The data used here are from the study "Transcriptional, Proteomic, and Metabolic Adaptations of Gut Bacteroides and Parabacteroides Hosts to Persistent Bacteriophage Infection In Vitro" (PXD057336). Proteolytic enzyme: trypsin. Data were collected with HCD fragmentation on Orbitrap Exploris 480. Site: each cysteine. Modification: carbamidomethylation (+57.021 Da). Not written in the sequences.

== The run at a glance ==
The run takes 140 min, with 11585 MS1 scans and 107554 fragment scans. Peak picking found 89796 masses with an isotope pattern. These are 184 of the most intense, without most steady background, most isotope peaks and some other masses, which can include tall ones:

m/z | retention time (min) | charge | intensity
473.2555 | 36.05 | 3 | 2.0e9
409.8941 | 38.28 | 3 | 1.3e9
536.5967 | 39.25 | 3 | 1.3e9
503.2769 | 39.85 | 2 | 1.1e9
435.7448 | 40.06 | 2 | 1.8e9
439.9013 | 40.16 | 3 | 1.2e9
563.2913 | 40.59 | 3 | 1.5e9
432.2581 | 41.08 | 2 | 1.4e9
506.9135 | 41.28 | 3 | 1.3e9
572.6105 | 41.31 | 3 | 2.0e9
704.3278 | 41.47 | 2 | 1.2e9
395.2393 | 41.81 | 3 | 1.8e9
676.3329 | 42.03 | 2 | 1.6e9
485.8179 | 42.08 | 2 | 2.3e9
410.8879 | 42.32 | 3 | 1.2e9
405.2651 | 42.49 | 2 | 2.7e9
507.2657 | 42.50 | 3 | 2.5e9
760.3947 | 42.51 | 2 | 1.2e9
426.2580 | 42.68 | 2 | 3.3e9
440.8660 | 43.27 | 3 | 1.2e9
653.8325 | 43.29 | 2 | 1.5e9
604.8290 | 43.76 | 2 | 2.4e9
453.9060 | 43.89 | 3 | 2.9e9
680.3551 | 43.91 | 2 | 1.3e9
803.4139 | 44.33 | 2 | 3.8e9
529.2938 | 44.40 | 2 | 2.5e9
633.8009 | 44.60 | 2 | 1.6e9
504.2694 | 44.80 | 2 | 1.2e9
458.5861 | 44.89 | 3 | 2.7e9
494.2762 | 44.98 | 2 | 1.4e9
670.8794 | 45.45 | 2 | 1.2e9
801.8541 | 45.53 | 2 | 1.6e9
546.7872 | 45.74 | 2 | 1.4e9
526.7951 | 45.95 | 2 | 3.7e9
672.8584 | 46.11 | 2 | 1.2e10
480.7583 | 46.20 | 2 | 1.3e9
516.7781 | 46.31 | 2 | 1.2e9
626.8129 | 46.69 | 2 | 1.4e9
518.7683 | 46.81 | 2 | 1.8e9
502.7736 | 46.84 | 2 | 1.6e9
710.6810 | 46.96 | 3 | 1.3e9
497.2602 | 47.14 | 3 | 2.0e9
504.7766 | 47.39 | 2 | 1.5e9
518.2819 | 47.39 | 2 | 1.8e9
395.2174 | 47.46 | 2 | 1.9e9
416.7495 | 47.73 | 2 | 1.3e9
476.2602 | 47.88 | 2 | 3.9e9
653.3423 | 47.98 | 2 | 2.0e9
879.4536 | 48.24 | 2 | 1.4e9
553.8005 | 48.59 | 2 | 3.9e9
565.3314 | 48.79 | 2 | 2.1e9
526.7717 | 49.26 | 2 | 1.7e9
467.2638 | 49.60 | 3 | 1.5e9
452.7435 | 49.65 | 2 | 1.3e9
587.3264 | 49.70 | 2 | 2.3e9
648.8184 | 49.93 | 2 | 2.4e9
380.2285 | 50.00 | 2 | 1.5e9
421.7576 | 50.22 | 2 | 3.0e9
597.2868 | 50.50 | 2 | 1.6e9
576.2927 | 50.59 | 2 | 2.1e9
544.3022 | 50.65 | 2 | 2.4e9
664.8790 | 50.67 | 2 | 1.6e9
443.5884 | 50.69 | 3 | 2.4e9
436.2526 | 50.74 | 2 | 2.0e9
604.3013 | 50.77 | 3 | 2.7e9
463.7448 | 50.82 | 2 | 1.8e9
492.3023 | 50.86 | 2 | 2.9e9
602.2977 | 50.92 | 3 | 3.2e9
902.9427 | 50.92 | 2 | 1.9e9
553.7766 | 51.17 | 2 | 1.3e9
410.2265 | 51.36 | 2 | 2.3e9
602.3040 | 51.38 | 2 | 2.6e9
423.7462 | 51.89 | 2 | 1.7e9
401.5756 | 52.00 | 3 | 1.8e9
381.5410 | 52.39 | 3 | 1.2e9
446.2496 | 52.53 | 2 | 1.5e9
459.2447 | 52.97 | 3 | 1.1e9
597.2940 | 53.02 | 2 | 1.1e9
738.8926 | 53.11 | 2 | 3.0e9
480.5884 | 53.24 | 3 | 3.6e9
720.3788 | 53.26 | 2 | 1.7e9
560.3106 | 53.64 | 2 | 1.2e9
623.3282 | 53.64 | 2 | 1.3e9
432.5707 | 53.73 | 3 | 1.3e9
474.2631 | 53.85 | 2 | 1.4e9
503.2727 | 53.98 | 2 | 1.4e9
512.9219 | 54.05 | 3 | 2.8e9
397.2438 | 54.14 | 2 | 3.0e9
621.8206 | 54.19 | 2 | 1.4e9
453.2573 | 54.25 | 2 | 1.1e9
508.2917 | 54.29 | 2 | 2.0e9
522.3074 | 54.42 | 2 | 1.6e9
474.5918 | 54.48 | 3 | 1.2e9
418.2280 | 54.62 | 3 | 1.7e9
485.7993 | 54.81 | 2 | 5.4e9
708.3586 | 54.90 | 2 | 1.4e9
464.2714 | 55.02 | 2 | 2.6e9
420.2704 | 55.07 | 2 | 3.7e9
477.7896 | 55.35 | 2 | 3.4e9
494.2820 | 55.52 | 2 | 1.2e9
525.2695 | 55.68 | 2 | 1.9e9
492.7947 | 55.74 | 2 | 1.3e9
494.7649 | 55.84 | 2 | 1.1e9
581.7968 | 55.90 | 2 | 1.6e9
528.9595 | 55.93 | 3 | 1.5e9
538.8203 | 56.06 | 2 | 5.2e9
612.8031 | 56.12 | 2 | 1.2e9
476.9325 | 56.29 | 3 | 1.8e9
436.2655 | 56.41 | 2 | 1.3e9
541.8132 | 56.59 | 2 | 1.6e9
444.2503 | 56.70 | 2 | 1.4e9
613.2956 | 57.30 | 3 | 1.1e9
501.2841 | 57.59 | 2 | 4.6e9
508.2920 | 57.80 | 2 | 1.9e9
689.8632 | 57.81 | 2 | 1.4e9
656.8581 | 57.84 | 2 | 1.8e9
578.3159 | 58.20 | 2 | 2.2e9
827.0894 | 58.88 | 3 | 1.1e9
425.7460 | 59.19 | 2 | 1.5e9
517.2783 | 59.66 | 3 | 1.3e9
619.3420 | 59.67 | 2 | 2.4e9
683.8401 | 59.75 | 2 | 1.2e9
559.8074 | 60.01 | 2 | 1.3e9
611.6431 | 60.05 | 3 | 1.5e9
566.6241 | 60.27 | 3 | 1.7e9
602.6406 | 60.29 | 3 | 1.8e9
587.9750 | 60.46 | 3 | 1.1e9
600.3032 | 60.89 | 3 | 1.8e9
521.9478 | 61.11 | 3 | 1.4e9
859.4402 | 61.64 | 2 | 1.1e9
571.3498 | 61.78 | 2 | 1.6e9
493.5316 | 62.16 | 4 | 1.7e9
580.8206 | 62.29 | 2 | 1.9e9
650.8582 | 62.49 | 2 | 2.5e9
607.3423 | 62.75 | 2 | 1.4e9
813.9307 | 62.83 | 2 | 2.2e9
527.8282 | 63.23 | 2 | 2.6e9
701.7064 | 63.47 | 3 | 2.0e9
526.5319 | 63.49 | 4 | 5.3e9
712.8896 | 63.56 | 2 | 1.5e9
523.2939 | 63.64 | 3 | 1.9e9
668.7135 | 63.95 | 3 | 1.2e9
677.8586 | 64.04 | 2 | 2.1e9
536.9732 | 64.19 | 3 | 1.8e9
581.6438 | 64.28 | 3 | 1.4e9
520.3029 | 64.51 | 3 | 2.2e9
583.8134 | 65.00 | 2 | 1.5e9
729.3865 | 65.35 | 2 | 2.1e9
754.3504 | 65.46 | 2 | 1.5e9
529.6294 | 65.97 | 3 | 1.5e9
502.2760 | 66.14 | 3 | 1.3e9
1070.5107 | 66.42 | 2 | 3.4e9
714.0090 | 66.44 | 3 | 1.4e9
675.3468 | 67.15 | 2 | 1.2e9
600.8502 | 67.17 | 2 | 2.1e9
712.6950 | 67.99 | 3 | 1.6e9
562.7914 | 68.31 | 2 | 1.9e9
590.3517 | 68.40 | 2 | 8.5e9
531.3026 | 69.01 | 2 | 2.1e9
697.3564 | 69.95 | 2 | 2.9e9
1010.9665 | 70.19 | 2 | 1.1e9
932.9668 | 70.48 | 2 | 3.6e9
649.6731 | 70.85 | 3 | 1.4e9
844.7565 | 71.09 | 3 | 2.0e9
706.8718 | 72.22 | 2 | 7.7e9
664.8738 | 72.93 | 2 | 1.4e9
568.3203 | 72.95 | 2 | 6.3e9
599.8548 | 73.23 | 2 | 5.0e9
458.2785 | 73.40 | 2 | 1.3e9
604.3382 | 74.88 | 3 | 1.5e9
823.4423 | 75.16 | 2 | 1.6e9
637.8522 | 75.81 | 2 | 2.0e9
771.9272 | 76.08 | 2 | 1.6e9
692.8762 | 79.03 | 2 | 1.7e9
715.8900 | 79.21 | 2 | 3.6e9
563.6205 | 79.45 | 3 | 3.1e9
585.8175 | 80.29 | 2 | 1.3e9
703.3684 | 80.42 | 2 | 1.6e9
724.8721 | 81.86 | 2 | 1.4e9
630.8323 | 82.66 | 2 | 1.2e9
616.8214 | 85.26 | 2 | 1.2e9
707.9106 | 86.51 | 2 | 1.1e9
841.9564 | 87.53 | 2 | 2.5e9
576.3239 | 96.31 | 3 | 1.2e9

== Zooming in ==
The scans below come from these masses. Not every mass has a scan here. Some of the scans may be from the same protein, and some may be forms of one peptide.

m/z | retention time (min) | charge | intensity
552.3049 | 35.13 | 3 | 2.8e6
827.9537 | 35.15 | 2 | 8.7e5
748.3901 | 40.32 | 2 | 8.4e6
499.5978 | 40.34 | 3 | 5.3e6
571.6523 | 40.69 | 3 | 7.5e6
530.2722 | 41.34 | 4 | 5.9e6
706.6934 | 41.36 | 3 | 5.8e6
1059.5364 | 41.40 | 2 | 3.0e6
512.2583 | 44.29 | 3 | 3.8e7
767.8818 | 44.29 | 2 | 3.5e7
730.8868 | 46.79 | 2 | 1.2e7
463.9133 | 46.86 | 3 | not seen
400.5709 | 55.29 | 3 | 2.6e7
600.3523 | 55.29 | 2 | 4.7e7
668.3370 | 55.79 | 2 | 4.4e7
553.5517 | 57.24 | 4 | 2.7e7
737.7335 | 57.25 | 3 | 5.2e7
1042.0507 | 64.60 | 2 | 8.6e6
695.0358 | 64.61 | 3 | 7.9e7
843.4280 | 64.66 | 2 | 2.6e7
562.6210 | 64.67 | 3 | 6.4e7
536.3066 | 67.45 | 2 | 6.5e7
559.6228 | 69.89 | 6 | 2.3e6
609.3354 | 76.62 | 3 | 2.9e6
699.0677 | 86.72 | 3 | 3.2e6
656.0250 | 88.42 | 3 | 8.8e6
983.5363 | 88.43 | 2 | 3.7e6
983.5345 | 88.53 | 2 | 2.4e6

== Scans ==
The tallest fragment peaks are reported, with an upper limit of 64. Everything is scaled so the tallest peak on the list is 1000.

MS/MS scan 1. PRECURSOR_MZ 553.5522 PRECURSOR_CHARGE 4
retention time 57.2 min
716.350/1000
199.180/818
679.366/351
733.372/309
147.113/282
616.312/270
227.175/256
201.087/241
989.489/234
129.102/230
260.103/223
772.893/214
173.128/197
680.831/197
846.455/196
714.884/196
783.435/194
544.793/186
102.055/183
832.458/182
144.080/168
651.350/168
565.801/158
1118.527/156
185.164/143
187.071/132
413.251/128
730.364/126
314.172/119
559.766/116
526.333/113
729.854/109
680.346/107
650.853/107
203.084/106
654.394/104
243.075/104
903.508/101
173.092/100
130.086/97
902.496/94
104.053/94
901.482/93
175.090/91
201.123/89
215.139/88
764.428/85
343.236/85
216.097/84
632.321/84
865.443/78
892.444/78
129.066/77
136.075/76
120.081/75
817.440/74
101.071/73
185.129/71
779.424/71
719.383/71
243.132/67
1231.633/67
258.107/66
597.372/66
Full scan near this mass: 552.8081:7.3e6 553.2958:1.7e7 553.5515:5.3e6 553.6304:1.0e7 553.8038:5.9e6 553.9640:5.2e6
Peptide: KANVIAGEAGGITQHIGAYNVK, confident
Marked peaks: 101.071 [imm(Q)], 102.055 [imm(E)], 129.102 [y1-H2O], 130.086 [y1-NH3], 136.075 [imm(Y)], 147.113 [y1], 258.107 [int. AGE], 413.251 [b4], 526.333 [b5], 565.801 [y10++], 597.372 [b6], 650.853 [y12++], 651.350 [y6], 654.394 [b7], 679.366 [y13++], 714.884 [y14++], 764.428 [y7], 783.435 [b8], 901.482 [y8]

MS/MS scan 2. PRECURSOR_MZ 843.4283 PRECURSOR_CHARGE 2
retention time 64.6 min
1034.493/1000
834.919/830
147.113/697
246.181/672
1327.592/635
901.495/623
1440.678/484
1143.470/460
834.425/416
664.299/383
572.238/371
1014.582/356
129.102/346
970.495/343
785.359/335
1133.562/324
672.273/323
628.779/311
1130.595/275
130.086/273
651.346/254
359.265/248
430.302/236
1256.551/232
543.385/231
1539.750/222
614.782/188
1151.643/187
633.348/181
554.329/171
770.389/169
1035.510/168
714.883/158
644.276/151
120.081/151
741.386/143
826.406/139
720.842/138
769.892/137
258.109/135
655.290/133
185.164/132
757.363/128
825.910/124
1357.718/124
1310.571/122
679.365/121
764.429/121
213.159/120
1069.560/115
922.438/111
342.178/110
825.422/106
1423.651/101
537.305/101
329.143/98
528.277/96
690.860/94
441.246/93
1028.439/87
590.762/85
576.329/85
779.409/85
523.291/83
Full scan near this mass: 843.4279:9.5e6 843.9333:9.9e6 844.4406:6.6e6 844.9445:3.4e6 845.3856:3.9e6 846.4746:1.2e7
Against scan 1, this peptide measures about 525.34 Da lighter. Recurring here: that scan's y1, y6, y7, y8, y13++ and y14++.
Peptide: AGEAGGITQHIGAYNVK, confident
Marked peaks: 129.102 [y1-H2O], 130.086 [y1-NH3], 147.113 [y1], 246.181 [y2], 258.109 [b3], 329.143 [b4], 523.291 [y4], 651.346 [y6], 679.365 [y13++], 714.883 [y14++], 720.842 [b15++], 764.429 [y7], 770.389 [b16++], 779.409 [y15++], 834.425 [precursor-H2O++], 834.919 [precursor-NH3++], 901.495 [y8], 922.438 [b10], 1035.510 [b11], 1130.595 [y10], 1357.718 [y13], 1423.651 [b15-NH3], 1440.678 [b15], 1539.750 [b16]

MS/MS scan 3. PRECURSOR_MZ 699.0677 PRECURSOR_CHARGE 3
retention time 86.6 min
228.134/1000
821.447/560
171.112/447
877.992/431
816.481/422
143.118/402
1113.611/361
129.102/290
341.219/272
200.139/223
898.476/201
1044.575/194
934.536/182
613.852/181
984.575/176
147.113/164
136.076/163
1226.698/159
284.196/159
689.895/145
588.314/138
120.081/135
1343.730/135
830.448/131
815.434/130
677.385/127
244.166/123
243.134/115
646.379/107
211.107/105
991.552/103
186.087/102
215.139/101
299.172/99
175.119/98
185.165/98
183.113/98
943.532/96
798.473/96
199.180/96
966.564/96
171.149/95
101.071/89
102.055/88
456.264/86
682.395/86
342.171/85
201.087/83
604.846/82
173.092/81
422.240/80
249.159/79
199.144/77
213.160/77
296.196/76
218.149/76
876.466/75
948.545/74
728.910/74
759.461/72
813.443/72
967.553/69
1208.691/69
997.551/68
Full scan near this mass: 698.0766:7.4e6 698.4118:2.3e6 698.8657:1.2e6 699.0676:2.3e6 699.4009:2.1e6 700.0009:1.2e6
Peptide: INIIGQIDLATLNQSTRPK, confident
Marked peaks: 101.071 [imm(Q)], 129.102 [y1-H2O], 147.113 [y1], 200.139 [a2], 211.107 [b2-NH3], 228.134 [b2], 244.166 [y2], 284.196 [int. IIG], 299.172 [int. IGQ], 341.219 [b3], 728.910 [y13++], 821.447 [y15++], 830.448 [y7], 877.992 [y16++], 934.536 [y17++], 943.532 [y8], 991.552 [y18++], 1044.575 [y9], 1343.730 [y12]

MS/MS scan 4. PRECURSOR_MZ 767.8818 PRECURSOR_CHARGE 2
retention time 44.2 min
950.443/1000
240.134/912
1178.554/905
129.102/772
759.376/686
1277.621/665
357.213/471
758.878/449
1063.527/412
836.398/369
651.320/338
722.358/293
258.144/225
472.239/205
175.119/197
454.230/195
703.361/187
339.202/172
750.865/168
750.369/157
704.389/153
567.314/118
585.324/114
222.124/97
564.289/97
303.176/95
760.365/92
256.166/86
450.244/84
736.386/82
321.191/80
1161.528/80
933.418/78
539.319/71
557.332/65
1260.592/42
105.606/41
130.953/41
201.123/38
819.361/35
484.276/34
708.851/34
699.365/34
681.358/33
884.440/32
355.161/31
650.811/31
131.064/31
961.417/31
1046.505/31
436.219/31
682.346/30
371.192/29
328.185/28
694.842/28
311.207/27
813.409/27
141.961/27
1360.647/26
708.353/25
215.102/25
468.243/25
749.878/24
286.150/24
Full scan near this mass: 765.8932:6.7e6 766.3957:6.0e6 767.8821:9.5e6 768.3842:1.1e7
Peptide: EKVDINNASNFQR, confident
Marked peaks: 175.119 [y1], 215.102 [int. VD], 240.134 [b2-H2O], 258.144 [b2], 286.150 [y2-NH3], 303.176 [y2], 328.185 [int. VDI], 339.202 [b3-H2O], 357.213 [b3], 450.244 [y3], 454.230 [b4-H2O], 472.239 [b4], 557.332 [a5], 564.289 [y4], 567.314 [b5-H2O], 585.324 [b5], 651.320 [y5], 681.358 [b6-H2O], 682.346 [b6-NH3], 694.842 [y12-NH3++], 699.365 [b6], 703.361 [y12++], 722.358 [y6], 758.878 [precursor-H2O++], 759.376 [precursor-NH3++], 813.409 [b7], 836.398 [y7], 884.440 [b8], 933.418 [y8-NH3], 950.443 [y8], 1046.505 [y9-NH3], 1063.527 [y9], 1161.528 [y10-NH3], 1178.554 [y10], 1260.592 [y11-NH3], 1277.621 [y11], 1360.647 [b12]

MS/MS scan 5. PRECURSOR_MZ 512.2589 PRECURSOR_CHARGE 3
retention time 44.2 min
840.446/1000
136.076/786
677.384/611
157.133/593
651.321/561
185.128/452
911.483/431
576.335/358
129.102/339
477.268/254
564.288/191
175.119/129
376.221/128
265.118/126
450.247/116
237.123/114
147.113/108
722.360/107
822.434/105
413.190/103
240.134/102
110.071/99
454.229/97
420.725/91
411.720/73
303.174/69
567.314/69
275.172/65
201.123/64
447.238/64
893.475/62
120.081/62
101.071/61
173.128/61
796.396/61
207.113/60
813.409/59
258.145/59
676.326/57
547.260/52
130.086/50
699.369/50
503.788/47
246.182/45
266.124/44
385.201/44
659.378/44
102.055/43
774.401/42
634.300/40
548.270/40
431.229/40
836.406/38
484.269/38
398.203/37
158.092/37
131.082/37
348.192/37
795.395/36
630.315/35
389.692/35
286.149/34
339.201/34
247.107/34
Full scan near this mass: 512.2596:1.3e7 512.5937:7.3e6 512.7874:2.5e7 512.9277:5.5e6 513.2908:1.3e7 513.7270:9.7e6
Same neutral mass as scan 4, at another charge and at about the same time. Recurring here: scan 4's b7, y1, y2, y3, y4, y5, y6 and y7.
Peptide: EKVDINNASNFQR, confident
Marked peaks: 101.071 [imm(Q)], 102.055 [a1], 120.081 [imm(F)], 158.092 [y1-NH3], 175.119 [y1], 240.134 [b2-H2O], 258.145 [b2], 286.149 [y2-NH3], 303.174 [y2], 339.201 [b3-H2O], 398.203 [b7-H2O++], 450.247 [y3], 454.229 [b4-H2O], 547.260 [y4-NH3], 564.288 [y4], 567.314 [b5-H2O], 630.315 [y11-H2O++], 634.300 [y5-NH3], 651.321 [y5], 699.369 [b6], 722.360 [y6], 795.395 [b7-H2O], 813.409 [b7], 836.406 [y7]
Probably co-isolated: LAYTVTTQK/2 at m/z 512.79, with 147.113 [y1], 185.128 [b2], 275.172 [y2], 348.192 [b3], 376.221 [y3], 477.268 [y4], 576.335 [y5], 677.384 [y6], 840.446 [y7], 911.483 [y8]

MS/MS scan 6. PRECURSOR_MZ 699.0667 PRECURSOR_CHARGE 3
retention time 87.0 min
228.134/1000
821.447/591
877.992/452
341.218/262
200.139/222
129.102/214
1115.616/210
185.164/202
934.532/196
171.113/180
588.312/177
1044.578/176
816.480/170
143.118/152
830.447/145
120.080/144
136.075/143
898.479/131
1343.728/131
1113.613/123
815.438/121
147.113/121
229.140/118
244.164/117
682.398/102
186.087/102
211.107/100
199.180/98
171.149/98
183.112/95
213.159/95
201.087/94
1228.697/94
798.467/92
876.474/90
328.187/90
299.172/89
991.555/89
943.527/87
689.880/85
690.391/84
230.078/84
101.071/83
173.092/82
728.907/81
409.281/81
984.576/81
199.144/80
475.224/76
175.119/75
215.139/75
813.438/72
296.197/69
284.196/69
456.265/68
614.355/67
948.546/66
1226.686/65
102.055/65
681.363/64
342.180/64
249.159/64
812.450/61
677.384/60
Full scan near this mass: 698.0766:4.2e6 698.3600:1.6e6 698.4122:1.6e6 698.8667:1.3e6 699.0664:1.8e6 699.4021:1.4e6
The same precursor as scan 3 and at about the same time. The peaks in common include scan 3's y8, y9, y12, y13++, y15++, y16++, y17++ and y18++.
Peptide: INIIGQIDLATLNQSTRPK, confident
Marked peaks: 101.071 [imm(Q)], 129.102 [y1-H2O], 143.118 [int. IG-CO], 147.113 [y1], 171.113 [int. IG], 173.092 [int. AT], 186.087 [int. GQ], 200.139 [a2], 211.107 [b2-NH3], 215.139 [int. TL], 228.134 [b2], 229.140 [b2 isotope], 244.164 [y2], 284.196 [int. IIG], 299.172 [int. IGQ], 341.218 [b3], 728.907 [y13++], 821.447 [y15++], 830.447 [y7], 877.992 [y16++], 934.532 [y17++], 943.527 [y8], 991.555 [y18++], 1044.578 [y9], 1115.616 [y10], 1228.697 [y11], 1343.728 [y12]

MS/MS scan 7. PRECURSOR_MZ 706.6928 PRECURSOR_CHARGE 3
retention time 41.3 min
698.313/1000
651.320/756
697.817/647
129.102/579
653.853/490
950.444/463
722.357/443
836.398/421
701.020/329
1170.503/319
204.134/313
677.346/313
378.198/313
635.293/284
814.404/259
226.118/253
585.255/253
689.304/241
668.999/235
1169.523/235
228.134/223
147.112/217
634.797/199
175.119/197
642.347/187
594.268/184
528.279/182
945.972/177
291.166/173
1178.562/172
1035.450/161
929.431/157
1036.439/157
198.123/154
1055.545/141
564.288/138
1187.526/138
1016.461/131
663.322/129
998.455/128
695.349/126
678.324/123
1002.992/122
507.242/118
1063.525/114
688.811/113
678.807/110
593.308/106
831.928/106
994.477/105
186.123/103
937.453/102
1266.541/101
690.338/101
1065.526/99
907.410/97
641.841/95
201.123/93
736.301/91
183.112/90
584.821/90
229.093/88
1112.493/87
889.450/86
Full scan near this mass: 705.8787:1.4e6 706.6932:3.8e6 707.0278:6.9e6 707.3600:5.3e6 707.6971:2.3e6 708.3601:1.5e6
Relative to scan 5, this peptide measures about 583.30 Da heavier. Recurring here: scan 5's y1, y4, y5, y6 and y7.
Peptide: INNNKEKVDINNASNFQR, confident
Marked peaks: 175.119 [y1], 228.134 [b2], 528.279 [b9++], 564.288 [y4], 584.821 [b10++], 641.841 [b11++], 651.320 [y5], 668.999 [y17+++], 695.349 [b6-H2O], 701.020 [precursor-NH3+++], 722.357 [y6], 831.928 [y14++], 836.398 [y7], 937.453 [y16-NH3++], 945.972 [y16++], 950.444 [y8], 994.477 [y17-NH3++], 1002.992 [y17++], 1055.545 [b9], 1063.525 [y9], 1178.562 [y10]

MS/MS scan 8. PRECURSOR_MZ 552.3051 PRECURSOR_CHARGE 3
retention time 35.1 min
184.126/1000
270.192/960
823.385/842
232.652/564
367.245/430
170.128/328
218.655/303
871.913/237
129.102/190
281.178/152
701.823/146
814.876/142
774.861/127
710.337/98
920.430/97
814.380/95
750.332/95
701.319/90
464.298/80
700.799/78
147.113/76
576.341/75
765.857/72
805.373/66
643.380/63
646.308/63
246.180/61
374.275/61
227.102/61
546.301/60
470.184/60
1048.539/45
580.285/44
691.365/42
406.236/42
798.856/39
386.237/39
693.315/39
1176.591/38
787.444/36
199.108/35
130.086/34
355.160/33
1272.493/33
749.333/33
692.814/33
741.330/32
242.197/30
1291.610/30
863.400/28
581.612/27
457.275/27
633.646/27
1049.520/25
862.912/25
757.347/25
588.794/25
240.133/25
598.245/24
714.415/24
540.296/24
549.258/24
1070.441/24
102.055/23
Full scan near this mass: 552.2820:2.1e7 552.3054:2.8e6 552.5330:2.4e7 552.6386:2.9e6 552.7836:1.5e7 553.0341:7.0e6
Peptide: EEVKKETPASVAPAAK, fairly confident
Marked peaks: 102.055 [a1], 129.102 [y1-H2O], 130.086 [y1-NH3], 147.113 [y1], 386.237 [y4], 406.236 [y9++], 457.275 [y5], 546.301 [precursor-H2O+++], 643.380 [y7], 714.415 [y8]

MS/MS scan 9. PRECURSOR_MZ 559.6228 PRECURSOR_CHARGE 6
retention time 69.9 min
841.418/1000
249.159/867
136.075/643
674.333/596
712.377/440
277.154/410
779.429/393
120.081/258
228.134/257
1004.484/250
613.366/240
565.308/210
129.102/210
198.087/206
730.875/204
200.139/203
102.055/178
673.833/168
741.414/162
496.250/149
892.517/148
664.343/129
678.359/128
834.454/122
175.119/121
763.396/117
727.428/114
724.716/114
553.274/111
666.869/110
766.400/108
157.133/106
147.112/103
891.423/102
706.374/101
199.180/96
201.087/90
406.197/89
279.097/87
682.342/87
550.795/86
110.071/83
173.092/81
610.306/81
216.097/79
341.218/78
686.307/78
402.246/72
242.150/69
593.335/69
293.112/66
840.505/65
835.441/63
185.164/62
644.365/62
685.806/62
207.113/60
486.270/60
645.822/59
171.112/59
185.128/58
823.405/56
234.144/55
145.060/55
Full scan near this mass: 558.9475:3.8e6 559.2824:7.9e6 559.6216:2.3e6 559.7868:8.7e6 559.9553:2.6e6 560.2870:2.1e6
Peptide: EEVRPAVAEEAPAKEGDEIFTIHKPEFVSK, fairly confident
Marked peaks: 102.055 [a1], 110.071 [imm(H)], 120.081 [imm(F)], 129.102 [y1-H2O], 147.112 [y1], 234.144 [y2], 242.150 [int. AVA], 486.270 [y8++], 496.250 [b4-H2O], 593.335 [y10++], 664.343 [b6-H2O], 666.869 [y11++], 674.333 [b19+++], 706.374 [y6], 724.716 [y19+++], 730.875 [b14-NH3++], 823.405 [b16-H2O++], 834.454 [b8-H2O]

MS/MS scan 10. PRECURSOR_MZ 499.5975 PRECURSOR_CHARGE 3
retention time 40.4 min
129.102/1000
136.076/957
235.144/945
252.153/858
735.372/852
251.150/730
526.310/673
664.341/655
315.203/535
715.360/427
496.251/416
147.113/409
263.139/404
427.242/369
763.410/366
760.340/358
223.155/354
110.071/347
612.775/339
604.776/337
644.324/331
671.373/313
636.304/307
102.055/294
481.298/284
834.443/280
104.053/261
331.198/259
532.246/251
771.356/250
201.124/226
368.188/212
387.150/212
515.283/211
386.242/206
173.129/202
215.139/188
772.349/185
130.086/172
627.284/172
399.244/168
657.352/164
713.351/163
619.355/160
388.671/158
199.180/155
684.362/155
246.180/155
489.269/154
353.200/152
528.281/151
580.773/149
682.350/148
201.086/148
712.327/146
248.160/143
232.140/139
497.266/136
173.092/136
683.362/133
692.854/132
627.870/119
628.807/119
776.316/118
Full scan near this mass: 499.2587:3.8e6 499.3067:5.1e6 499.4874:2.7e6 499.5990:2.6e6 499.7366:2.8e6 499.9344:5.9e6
Peptide: EEVRPAVAEEAPAK as its M+1 isotope, confident
Marked peaks: 102.055 [a1], 129.102 [y1-H2O], 130.086 [y1-NH3], 147.113 [y1], 201.124 [y2-NH3], 315.203 [y3], 386.242 [y4], 496.251 [b4-H2O], 497.266 [y5-H2O], 515.283 [y5], 619.355 [y12++], 644.324 [y6], 664.341 [b6-H2O], 682.350 [b6], 715.360 [y7], 763.410 [b7-H2O], 834.443 [b8-H2O]

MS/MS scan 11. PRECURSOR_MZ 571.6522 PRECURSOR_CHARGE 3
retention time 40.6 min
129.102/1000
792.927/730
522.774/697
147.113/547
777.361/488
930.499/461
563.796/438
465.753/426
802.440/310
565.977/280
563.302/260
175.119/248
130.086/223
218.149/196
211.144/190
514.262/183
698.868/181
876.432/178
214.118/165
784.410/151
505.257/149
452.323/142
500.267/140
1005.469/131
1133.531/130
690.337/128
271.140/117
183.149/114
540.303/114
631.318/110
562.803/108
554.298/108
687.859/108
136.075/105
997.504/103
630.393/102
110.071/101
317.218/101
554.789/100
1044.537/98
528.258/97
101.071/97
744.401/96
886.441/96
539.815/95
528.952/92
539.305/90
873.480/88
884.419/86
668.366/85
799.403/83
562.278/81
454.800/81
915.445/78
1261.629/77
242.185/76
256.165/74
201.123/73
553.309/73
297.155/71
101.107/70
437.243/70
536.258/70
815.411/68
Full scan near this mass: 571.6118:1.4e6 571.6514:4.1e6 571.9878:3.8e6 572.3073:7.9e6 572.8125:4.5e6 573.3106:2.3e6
Peptide: KPIIKQEVSEEDVAK, confident
Marked peaks: 101.071 [imm(Q)], 101.107 [a1], 129.102 [y1-H2O], 130.086 [y1-NH3], 147.113 [y1], 201.123 [y2-NH3], 218.149 [y2], 317.218 [y3], 452.323 [b4], 528.952 [y14+++], 565.977 [precursor-NH3+++], 631.318 [y11++], 687.859 [y12++], 698.868 [b12++], 744.401 [y13++], 777.361 [y7], 784.410 [y14-NH3++], 792.927 [y14++], 876.432 [y8], 1005.469 [y9], 1133.531 [y10], 1261.629 [y11]

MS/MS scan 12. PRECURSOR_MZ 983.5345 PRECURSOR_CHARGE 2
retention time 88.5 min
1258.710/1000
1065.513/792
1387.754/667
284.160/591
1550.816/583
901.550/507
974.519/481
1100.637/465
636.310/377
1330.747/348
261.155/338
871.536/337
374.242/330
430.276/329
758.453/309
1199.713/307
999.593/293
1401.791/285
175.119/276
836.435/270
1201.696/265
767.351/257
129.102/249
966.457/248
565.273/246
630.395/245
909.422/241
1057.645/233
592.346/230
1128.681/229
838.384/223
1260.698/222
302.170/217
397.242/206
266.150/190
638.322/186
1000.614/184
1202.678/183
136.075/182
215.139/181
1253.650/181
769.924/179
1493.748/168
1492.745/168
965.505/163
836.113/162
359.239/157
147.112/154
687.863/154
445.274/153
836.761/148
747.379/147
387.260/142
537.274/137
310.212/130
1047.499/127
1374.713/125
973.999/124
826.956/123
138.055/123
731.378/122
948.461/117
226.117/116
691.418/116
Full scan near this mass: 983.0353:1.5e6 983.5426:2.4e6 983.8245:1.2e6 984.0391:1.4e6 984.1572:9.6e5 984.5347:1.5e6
Peptide: EAINHAMAAGVPIVFAINK, confident
Marked peaks: 129.102 [y1-H2O], 147.112 [y1], 261.155 [y2], 310.212 [int. VPI], 374.242 [y3], 445.274 [y4], 537.274 [a5], 565.273 [b5], 592.346 [y5], 636.310 [b6], 638.322 [b13++], 687.863 [b14++], 691.418 [y6], 767.351 [b7], 769.924 [y15++], 826.956 [y16++], 838.384 [b8], 901.550 [y8], 909.422 [b9], 966.457 [b10], 974.519 [precursor-H2O++], 1000.614 [y9], 1047.499 [b11-H2O], 1057.645 [y10], 1065.513 [b11], 1128.681 [y11], 1199.713 [y12], 1330.747 [y13], 1374.713 [b14], 1401.791 [y14]
Probably co-isolated: ITSIYEGTTQLQTVAAIR/2 at m/z 983.04, with 175.119 [y1], 215.139 [b2], 302.170 [b3], 359.239 [y3], 430.276 [y4], 630.395 [y6], 758.453 [y7], 871.536 [y8], 999.593 [y9], 1100.637 [y10], 1201.696 [y11], 1258.710 [y12], 1387.754 [y13], 1550.816 [y14]

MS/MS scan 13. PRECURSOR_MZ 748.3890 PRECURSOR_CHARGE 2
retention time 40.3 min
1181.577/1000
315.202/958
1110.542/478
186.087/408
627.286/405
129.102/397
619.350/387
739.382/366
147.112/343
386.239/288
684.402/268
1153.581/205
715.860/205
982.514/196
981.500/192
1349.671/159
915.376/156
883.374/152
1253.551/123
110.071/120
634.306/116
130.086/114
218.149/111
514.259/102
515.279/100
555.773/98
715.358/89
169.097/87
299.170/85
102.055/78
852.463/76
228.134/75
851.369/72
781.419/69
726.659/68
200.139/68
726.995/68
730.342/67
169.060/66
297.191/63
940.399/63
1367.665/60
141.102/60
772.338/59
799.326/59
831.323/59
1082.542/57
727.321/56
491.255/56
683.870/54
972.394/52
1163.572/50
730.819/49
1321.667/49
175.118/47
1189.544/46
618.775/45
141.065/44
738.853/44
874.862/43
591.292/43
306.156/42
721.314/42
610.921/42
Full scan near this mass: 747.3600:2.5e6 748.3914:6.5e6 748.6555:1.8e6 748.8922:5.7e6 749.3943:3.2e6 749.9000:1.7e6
Peptide: EEVRPAVAEEAPAK, confident
Marked peaks: 102.055 [a1], 129.102 [y1-H2O], 130.086 [y1-NH3], 141.102 [int. PA-CO], 147.112 [y1], 169.097 [int. PA], 200.139 [y2-H2O], 218.149 [y2], 297.191 [y3-H2O], 315.202 [y3], 386.239 [y4], 491.255 [b9++], 514.259 [b4], 515.279 [y5], 555.773 [b10++], 591.292 [b11++], 619.350 [y12++], 683.870 [y13++], 715.358 [y7], 739.382 [precursor-H2O++], 781.419 [b7], 852.463 [b8], 981.500 [b9], 982.514 [y10], 1082.542 [a10], 1110.542 [b10], 1153.581 [a11], 1163.572 [b11-H2O], 1181.577 [b11], 1321.667 [a13], 1349.671 [b13]

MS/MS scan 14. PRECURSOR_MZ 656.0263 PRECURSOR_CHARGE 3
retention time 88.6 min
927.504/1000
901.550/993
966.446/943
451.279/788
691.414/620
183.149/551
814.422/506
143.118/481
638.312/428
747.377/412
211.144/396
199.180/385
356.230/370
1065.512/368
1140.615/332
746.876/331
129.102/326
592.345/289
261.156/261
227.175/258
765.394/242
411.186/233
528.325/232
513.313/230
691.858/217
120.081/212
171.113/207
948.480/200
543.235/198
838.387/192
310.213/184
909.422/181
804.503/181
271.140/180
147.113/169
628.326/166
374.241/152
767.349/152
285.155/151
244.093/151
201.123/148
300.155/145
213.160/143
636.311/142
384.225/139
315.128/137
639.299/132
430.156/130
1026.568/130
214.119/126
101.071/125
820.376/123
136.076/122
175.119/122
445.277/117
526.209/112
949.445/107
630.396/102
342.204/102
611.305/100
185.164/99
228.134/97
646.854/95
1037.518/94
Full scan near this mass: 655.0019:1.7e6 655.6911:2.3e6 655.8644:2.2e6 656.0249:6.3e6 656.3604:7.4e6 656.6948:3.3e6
Same neutral mass as scan 12, at another charge and at about the same time. Shared peaks include that scan's b11, y1, y2, y3, y4, y5, y6 and y8.
Peptide: EAINHAMAAGVPIVFAINK, confident
Marked peaks: 120.081 [imm(F)], 129.102 [y1-H2O], 147.113 [y1], 228.134 [int. AGV], 261.156 [y2], 310.213 [int. VPI], 356.230 [y3-H2O], 374.241 [y3], 411.186 [b4-NH3], 445.277 [y4], 451.279 [y8++], 592.345 [y5], 636.311 [b6], 691.414 [y6], 767.349 [b7], 804.503 [y7], 820.376 [b8-H2O], 838.387 [b8], 901.550 [y8], 909.422 [b9], 966.446 [b10], 1037.518 [a11], 1065.512 [b11]

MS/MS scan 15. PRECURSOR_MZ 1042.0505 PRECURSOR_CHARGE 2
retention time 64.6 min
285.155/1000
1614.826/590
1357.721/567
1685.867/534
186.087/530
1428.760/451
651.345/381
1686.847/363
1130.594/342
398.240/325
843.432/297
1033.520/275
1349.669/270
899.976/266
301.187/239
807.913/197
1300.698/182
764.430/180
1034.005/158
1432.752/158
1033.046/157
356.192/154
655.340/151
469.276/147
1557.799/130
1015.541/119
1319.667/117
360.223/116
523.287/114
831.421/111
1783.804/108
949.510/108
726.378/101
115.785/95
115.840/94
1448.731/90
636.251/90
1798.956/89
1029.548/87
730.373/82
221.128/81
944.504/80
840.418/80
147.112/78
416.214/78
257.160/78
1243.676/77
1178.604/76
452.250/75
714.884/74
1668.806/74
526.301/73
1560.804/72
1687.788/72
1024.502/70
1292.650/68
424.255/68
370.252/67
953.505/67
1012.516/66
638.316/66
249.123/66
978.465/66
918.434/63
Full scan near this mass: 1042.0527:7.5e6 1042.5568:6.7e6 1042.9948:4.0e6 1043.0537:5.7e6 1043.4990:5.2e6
Relative to scan 1, this peptide measures about 128.09 Da lighter. Recurring here: scan 1's y1, y6, y7 and y14++. Shifted by that mass: that scan's b4 to 285.155 (b3 here), b5 to 398.240 (b4 here), b6 to 469.276 (b5 here), b7 to 526.301 (b6 here), b8 to 655.340 (b7 here).
Peptide: ANVIAGEAGGITQHIGAYNVK, confident
Marked peaks: 147.112 [y1], 186.087 [b2], 257.160 [a3], 285.155 [b3], 360.223 [y3], 398.240 [b4], 452.250 [b5-NH3], 469.276 [b5], 523.287 [y4], 526.301 [b6], 638.316 [b7-NH3], 651.345 [y6], 655.340 [b7], 714.884 [y14++], 726.378 [b8], 764.430 [y7], 807.913 [y16++], 840.418 [b10], 843.432 [y17++], 899.976 [y18++], 949.510 [y19++], 953.505 [b11], 1012.516 [y9-NH3], 1029.548 [y9], 1033.046 [precursor-H2O++], 1130.594 [y10], 1243.676 [y11], 1300.698 [y12], 1319.667 [b14], 1357.721 [y13], 1428.760 [y14], 1432.752 [b15], 1557.799 [y15], 1560.804 [b17], 1614.826 [y16], 1685.867 [y17], 1798.956 [y18]

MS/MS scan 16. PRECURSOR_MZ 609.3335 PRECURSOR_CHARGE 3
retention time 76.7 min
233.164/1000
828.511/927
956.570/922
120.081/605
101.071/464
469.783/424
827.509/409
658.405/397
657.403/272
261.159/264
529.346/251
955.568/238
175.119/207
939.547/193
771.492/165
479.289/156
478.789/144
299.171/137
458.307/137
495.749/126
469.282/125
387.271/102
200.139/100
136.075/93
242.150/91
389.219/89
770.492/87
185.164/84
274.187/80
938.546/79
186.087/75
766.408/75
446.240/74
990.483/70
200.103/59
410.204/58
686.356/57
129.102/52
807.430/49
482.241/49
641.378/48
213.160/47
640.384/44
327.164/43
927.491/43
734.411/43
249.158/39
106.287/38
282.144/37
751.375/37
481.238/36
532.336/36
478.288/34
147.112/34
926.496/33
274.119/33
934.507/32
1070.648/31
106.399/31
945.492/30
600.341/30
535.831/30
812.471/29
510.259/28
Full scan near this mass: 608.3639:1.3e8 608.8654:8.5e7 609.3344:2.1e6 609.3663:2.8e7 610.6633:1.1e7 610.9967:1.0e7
Peptide: VLLEAEMLDLKANPNR, fairly confident
Marked peaks: 175.119 [y1], 185.164 [a2], 213.160 [b2], 686.356 [y12++], 812.471 [y7], 927.491 [y8]
Probably co-isolated: FIQGLQAALVR/2 at m/z 608.36, with 261.159 [b2], 274.187 [y2], 387.271 [y3], 389.219 [b3], 446.240 [b4], 458.307 [y4], 529.346 [y5], 657.403 [y6], 770.492 [y7], 827.509 [y8], 955.568 [y9]

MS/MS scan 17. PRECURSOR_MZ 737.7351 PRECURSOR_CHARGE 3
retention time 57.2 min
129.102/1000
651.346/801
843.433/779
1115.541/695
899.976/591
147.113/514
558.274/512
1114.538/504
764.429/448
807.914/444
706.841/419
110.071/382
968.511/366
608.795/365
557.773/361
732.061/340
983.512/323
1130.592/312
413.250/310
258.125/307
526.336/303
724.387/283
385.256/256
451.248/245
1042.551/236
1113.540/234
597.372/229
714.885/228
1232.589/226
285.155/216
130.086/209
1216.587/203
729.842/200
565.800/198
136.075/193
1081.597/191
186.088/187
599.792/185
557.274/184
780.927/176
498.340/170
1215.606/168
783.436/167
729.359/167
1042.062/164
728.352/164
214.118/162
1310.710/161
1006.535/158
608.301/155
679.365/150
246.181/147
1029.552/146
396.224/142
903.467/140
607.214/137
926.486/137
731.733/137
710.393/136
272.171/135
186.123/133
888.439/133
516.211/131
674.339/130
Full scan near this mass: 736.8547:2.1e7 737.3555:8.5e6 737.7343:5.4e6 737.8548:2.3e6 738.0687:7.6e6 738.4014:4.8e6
The same neutral mass as scan 1, at another charge and at about the same time. The peaks in common include that scan's b6, b8, y1, y6, y7, y10++, y13++ and y14++.
Peptide: KANVIAGEAGGITQHIGAYNVK, confident
Marked peaks: 110.071 [imm(H)], 129.102 [y1-H2O], 130.086 [y1-NH3], 136.075 [imm(Y)], 147.113 [y1], 186.088 [int. AN], 186.123 [int. NV-CO], 214.118 [int. NV], 246.181 [y2], 285.155 [int. ANV], 385.256 [a4], 396.224 [b4-NH3], 413.250 [b4], 451.248 [y8++], 498.340 [a5], 526.336 [b5], 565.800 [y10++], 597.372 [b6], 651.346 [y6], 679.365 [y13++], 714.885 [y14++], 724.387 [b15++], 731.733 [precursor-H2O+++], 732.061 [precursor-NH3+++], 764.429 [y7], 780.927 [b16++], 783.436 [b8], 807.914 [y16++], 843.433 [y17++], 899.976 [y18++], 926.486 [b19++], 968.511 [b11], 983.512 [b20++], 1006.535 [y20++], 1029.552 [y9], 1042.062 [y21++], 1081.597 [b12], 1130.592 [y10], 1310.710 [b14]

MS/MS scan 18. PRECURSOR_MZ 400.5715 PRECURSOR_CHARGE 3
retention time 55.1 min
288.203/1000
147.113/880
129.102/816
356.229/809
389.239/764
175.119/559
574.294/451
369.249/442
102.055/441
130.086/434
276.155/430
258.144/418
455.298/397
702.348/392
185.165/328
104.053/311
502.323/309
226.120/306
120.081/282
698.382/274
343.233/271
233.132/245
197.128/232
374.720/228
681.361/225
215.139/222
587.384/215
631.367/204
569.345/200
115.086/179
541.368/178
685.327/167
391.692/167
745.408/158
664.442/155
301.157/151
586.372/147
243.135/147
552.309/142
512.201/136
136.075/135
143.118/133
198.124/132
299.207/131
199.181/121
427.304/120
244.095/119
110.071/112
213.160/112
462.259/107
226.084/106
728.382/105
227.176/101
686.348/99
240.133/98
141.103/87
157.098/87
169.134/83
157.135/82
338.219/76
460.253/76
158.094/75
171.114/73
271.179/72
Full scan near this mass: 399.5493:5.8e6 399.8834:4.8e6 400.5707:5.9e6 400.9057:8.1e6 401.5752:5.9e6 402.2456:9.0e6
Peptide: KGLGVNELLEK, confident
Marked peaks: 102.055 [imm(E)], 129.102 [y1-H2O], 130.086 [y1-NH3], 141.103 [b3-H2O++], 147.113 [y1], 258.144 [y2-H2O], 276.155 [y2], 299.207 [b3], 338.219 [b4-H2O], 356.229 [b4], 389.239 [y3], 427.304 [a5], 455.298 [b5], 502.323 [y4], 552.309 [b6-NH3], 569.345 [b6], 631.367 [y5], 681.361 [b7-NH3], 698.382 [b7], 728.382 [y6-NH3], 745.408 [y6]

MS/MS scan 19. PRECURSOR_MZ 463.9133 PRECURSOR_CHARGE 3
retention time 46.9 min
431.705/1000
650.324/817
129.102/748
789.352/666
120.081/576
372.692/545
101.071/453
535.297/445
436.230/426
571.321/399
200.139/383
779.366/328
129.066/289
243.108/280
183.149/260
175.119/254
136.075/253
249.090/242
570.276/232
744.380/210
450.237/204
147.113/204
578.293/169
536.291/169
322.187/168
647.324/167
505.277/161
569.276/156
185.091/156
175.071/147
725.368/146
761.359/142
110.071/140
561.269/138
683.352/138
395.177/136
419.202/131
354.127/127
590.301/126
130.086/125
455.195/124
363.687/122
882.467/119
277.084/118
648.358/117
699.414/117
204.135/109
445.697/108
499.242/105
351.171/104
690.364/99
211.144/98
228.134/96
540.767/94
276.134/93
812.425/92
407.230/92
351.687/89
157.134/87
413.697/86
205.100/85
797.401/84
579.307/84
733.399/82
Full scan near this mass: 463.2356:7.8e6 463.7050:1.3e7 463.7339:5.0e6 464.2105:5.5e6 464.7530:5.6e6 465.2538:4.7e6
Peptide: PIVTVMGHVDHGK, doubtful
Marked peaks: 110.071 [imm(H)], 129.102 [y1-H2O], 130.086 [y1-NH3], 147.113 [y1], 183.149 [a2], 204.135 [y2], 211.144 [b2], 431.705 [y8-H2O++], 540.767 [y10++], 590.301 [y11++]

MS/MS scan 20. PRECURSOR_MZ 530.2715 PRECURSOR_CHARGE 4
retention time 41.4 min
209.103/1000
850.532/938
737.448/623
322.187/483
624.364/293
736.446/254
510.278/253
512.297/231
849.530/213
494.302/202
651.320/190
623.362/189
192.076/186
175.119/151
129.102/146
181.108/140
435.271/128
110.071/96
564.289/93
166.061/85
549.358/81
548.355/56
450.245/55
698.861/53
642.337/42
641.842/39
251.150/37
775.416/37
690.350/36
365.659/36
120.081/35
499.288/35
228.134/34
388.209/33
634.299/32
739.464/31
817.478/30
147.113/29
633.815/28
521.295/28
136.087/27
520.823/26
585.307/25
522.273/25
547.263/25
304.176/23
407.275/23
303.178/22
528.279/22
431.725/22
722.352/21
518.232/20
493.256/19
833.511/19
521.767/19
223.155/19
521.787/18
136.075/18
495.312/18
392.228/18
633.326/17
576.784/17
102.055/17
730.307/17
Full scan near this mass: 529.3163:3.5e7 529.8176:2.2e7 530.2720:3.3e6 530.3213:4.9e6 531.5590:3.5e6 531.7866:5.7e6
The same neutral mass as scan 7, in a different charge state and at about the same time. Shared peaks include that scan's b2, b9++, b11++, y1, y4, y5 and y6.
Peptide: INNNKEKVDINNASNFQR, fairly confident
Marked peaks: 102.055 [imm(E)], 120.081 [imm(F)], 175.119 [y1], 228.134 [b2], 303.178 [y2], 450.245 [y3], 528.279 [b9++], 547.263 [y4-NH3], 564.289 [y4], 633.326 [b11-NH3++], 634.299 [y5-NH3], 641.842 [b11++], 651.320 [y5], 690.350 [b12-NH3++], 698.861 [b12++], 722.352 [y6]
Probably co-isolated: AHLILPTHR/2 at m/z 529.32, with 209.103 [b2], 322.187 [b3], 435.271 [b4], 510.278 [y4], 548.355 [b5], 623.362 [y5], 736.446 [y6], 849.530 [y7]

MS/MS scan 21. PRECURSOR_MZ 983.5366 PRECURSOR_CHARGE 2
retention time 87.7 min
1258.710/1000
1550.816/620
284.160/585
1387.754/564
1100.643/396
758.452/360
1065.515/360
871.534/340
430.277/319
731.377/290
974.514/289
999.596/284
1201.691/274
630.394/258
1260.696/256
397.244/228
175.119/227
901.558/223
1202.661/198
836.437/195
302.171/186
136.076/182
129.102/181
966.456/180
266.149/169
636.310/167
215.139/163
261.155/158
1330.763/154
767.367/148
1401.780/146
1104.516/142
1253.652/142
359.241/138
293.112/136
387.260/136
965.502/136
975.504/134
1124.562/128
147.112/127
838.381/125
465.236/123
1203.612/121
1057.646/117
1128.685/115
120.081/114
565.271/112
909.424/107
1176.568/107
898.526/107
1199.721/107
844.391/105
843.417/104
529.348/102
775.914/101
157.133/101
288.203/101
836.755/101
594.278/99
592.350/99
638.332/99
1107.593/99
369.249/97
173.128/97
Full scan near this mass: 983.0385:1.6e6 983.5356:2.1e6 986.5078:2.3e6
The same neutral mass as scan 14, at another charge. Shared peaks include scan 14's b8, b9, b10, b11, y1, y2, y5 and y8.
Peptide: EAINHAMAAGVPIVFAINK, confident
Marked peaks: 120.081 [imm(F)], 129.102 [y1-H2O], 147.112 [y1], 261.155 [y2], 565.271 [b5], 592.350 [y5], 636.310 [b6], 638.332 [b13++], 838.381 [b8], 901.558 [y8], 909.424 [b9], 966.456 [b10], 974.514 [precursor-H2O++], 1057.646 [y10], 1065.515 [b11], 1128.685 [y11], 1199.721 [y12], 1330.763 [y13], 1401.780 [y14]
Probably co-isolated: ITSIYEGTTQLQTVAAIR/2 at m/z 983.04, with 175.119 [y1], 215.139 [b2], 288.203 [y2], 302.171 [b3], 359.241 [y3], 430.277 [y4], 529.348 [y5], 630.394 [y6], 758.452 [y7], 871.534 [y8], 999.596 [y9], 1100.643 [y10], 1201.691 [y11], 1258.710 [y12], 1387.754 [y13], 1550.816 [y14]

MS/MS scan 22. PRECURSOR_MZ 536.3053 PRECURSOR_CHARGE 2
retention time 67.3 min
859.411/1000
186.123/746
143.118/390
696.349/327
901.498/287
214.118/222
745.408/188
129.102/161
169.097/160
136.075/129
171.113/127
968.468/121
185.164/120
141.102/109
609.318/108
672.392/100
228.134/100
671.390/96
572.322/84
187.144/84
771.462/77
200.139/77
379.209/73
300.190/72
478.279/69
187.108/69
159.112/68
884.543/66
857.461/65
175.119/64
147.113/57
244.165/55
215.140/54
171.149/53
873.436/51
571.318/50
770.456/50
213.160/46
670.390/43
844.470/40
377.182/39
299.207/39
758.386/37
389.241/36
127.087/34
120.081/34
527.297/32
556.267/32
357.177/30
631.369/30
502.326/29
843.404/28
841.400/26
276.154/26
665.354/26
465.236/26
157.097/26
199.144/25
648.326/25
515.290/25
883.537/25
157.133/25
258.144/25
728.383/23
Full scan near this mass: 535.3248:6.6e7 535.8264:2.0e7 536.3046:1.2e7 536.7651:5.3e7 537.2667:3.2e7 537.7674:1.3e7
Compared with scan 18, this peptide measures about 128.10 Da lighter. Shared peaks include scan 18's y1, y2, y3, y4, y5 and y6. Moved by the same mass: scan 18's b3 to 171.113 (b2 here), b4 to 228.134 (b3 here).
Peptide: GLGVNELLEK, confident
Marked peaks: 129.102 [y1-H2O], 143.118 [a2], 147.113 [y1], 171.113 [b2], 200.139 [a3], 228.134 [b3], 258.144 [y2-H2O], 276.154 [y2], 357.177 [int. NEL], 389.241 [y3], 502.326 [y4], 527.297 [precursor-H2O++], 631.369 [y5], 665.354 [b7-H2O], 728.383 [y6-NH3], 745.408 [y6], 844.470 [y7], 901.498 [y8]
Probably co-isolated: NVYSMVGFR/2 at m/z 536.76, with 175.119 [y1], 214.118 [b2], 377.182 [b3], 379.209 [y3], 478.279 [y4], 609.318 [y5], 696.349 [y6], 859.411 [y7]

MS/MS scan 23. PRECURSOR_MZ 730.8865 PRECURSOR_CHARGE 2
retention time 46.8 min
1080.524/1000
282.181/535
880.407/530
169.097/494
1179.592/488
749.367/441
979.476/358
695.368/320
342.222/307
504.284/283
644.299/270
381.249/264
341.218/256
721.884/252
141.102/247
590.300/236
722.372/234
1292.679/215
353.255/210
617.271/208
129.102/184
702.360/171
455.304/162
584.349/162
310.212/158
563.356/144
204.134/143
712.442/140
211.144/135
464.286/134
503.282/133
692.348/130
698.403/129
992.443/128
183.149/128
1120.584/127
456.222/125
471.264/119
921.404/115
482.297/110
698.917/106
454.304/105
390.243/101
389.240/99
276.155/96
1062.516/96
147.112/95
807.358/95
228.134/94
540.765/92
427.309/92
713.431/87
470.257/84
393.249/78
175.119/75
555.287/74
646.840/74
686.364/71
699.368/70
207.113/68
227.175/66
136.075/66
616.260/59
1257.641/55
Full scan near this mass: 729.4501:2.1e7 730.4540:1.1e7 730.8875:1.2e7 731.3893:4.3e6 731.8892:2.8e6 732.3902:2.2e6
Peptide: APIVTVMGHVDHGK, confident
Marked peaks: 129.102 [y1-H2O], 141.102 [a2], 147.112 [y1], 169.097 [b2], 183.149 [int. PI-CO], 204.134 [y2], 211.144 [int. PI], 282.181 [b3], 310.212 [int. PIV], 353.255 [a4], 381.249 [b4], 454.304 [a5], 456.222 [y4], 464.286 [b5-H2O], 482.297 [b5], 503.282 [b10++], 540.765 [y10++], 555.287 [y5], 563.356 [b6-H2O], 590.300 [y11++], 646.840 [y12++], 686.364 [y13-H2O++], 692.348 [y6], 695.368 [y13++], 721.884 [precursor-H2O++], 722.372 [precursor-NH3++], 749.367 [y7], 880.407 [y8], 979.476 [y9], 1062.516 [y10-H2O], 1080.524 [y10], 1120.584 [b11], 1179.592 [y11], 1257.641 [b12], 1292.679 [y12]

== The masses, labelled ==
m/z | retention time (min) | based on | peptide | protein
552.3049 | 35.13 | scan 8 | EEVKKETPASVAPAAK | infB
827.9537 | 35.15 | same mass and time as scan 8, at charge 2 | EEVKKETPASVAPAAK | infB
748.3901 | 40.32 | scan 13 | EEVRPAVAEEAPAK | infB
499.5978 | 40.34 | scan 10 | EEVRPAVAEEAPAK as its M+1 isotope | infB
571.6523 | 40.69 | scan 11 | KPIIKQEVSEEDVAK | infB
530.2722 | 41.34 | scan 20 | INNNKEKVDINNASNFQR | infB
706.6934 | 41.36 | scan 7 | INNNKEKVDINNASNFQR | infB
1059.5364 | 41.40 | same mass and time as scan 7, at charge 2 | INNNKEKVDINNASNFQR | infB
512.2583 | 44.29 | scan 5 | EKVDINNASNFQR | infB
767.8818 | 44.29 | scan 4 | EKVDINNASNFQR | infB
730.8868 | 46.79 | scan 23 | APIVTVMGHVDHGK | infB
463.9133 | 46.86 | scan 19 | PIVTVMGHVDHGK (only a guess) | infB, if the peptide is right
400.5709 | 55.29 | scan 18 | KGLGVNELLEK | infB
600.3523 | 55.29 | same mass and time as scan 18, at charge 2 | KGLGVNELLEK | infB
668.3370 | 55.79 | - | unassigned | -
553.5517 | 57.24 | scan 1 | KANVIAGEAGGITQHIGAYNVK | infB
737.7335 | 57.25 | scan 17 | KANVIAGEAGGITQHIGAYNVK | infB
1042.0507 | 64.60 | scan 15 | ANVIAGEAGGITQHIGAYNVK | infB
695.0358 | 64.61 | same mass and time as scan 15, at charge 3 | ANVIAGEAGGITQHIGAYNVK | infB
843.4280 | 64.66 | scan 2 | AGEAGGITQHIGAYNVK | infB
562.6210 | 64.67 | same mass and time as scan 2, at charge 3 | AGEAGGITQHIGAYNVK | infB
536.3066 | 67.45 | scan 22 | GLGVNELLEK | infB
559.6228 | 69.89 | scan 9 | EEVRPAVAEEAPAKEGDEIFTIHKPEFVSK | infB
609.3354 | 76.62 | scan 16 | VLLEAEMLDLKANPNR | infB
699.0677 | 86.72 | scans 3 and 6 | INIIGQIDLATLNQSTRPK | infB
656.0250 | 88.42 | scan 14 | EAINHAMAAGVPIVFAINK | infB
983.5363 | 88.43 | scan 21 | EAINHAMAAGVPIVFAINK | infB
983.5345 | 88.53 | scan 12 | EAINHAMAAGVPIVFAINK | infB

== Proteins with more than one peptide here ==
- Scans 1, 2, 3, 4, 5, 6, 7, 8, 9, 10, 11, 12, 13, 14, 15, 16, 17, 18, 20, 21, 22 and 23: 15 peptides of Translation initiation factor IF-2 (infB, A0AAQ0LRA3, Bacteroides intestinalis). These scans cover residues 202-266, 326-343, 389-403, 529-542, 551-572, 620-638 and 676-702 of its 1028 residues. Scan 19 may belong here too.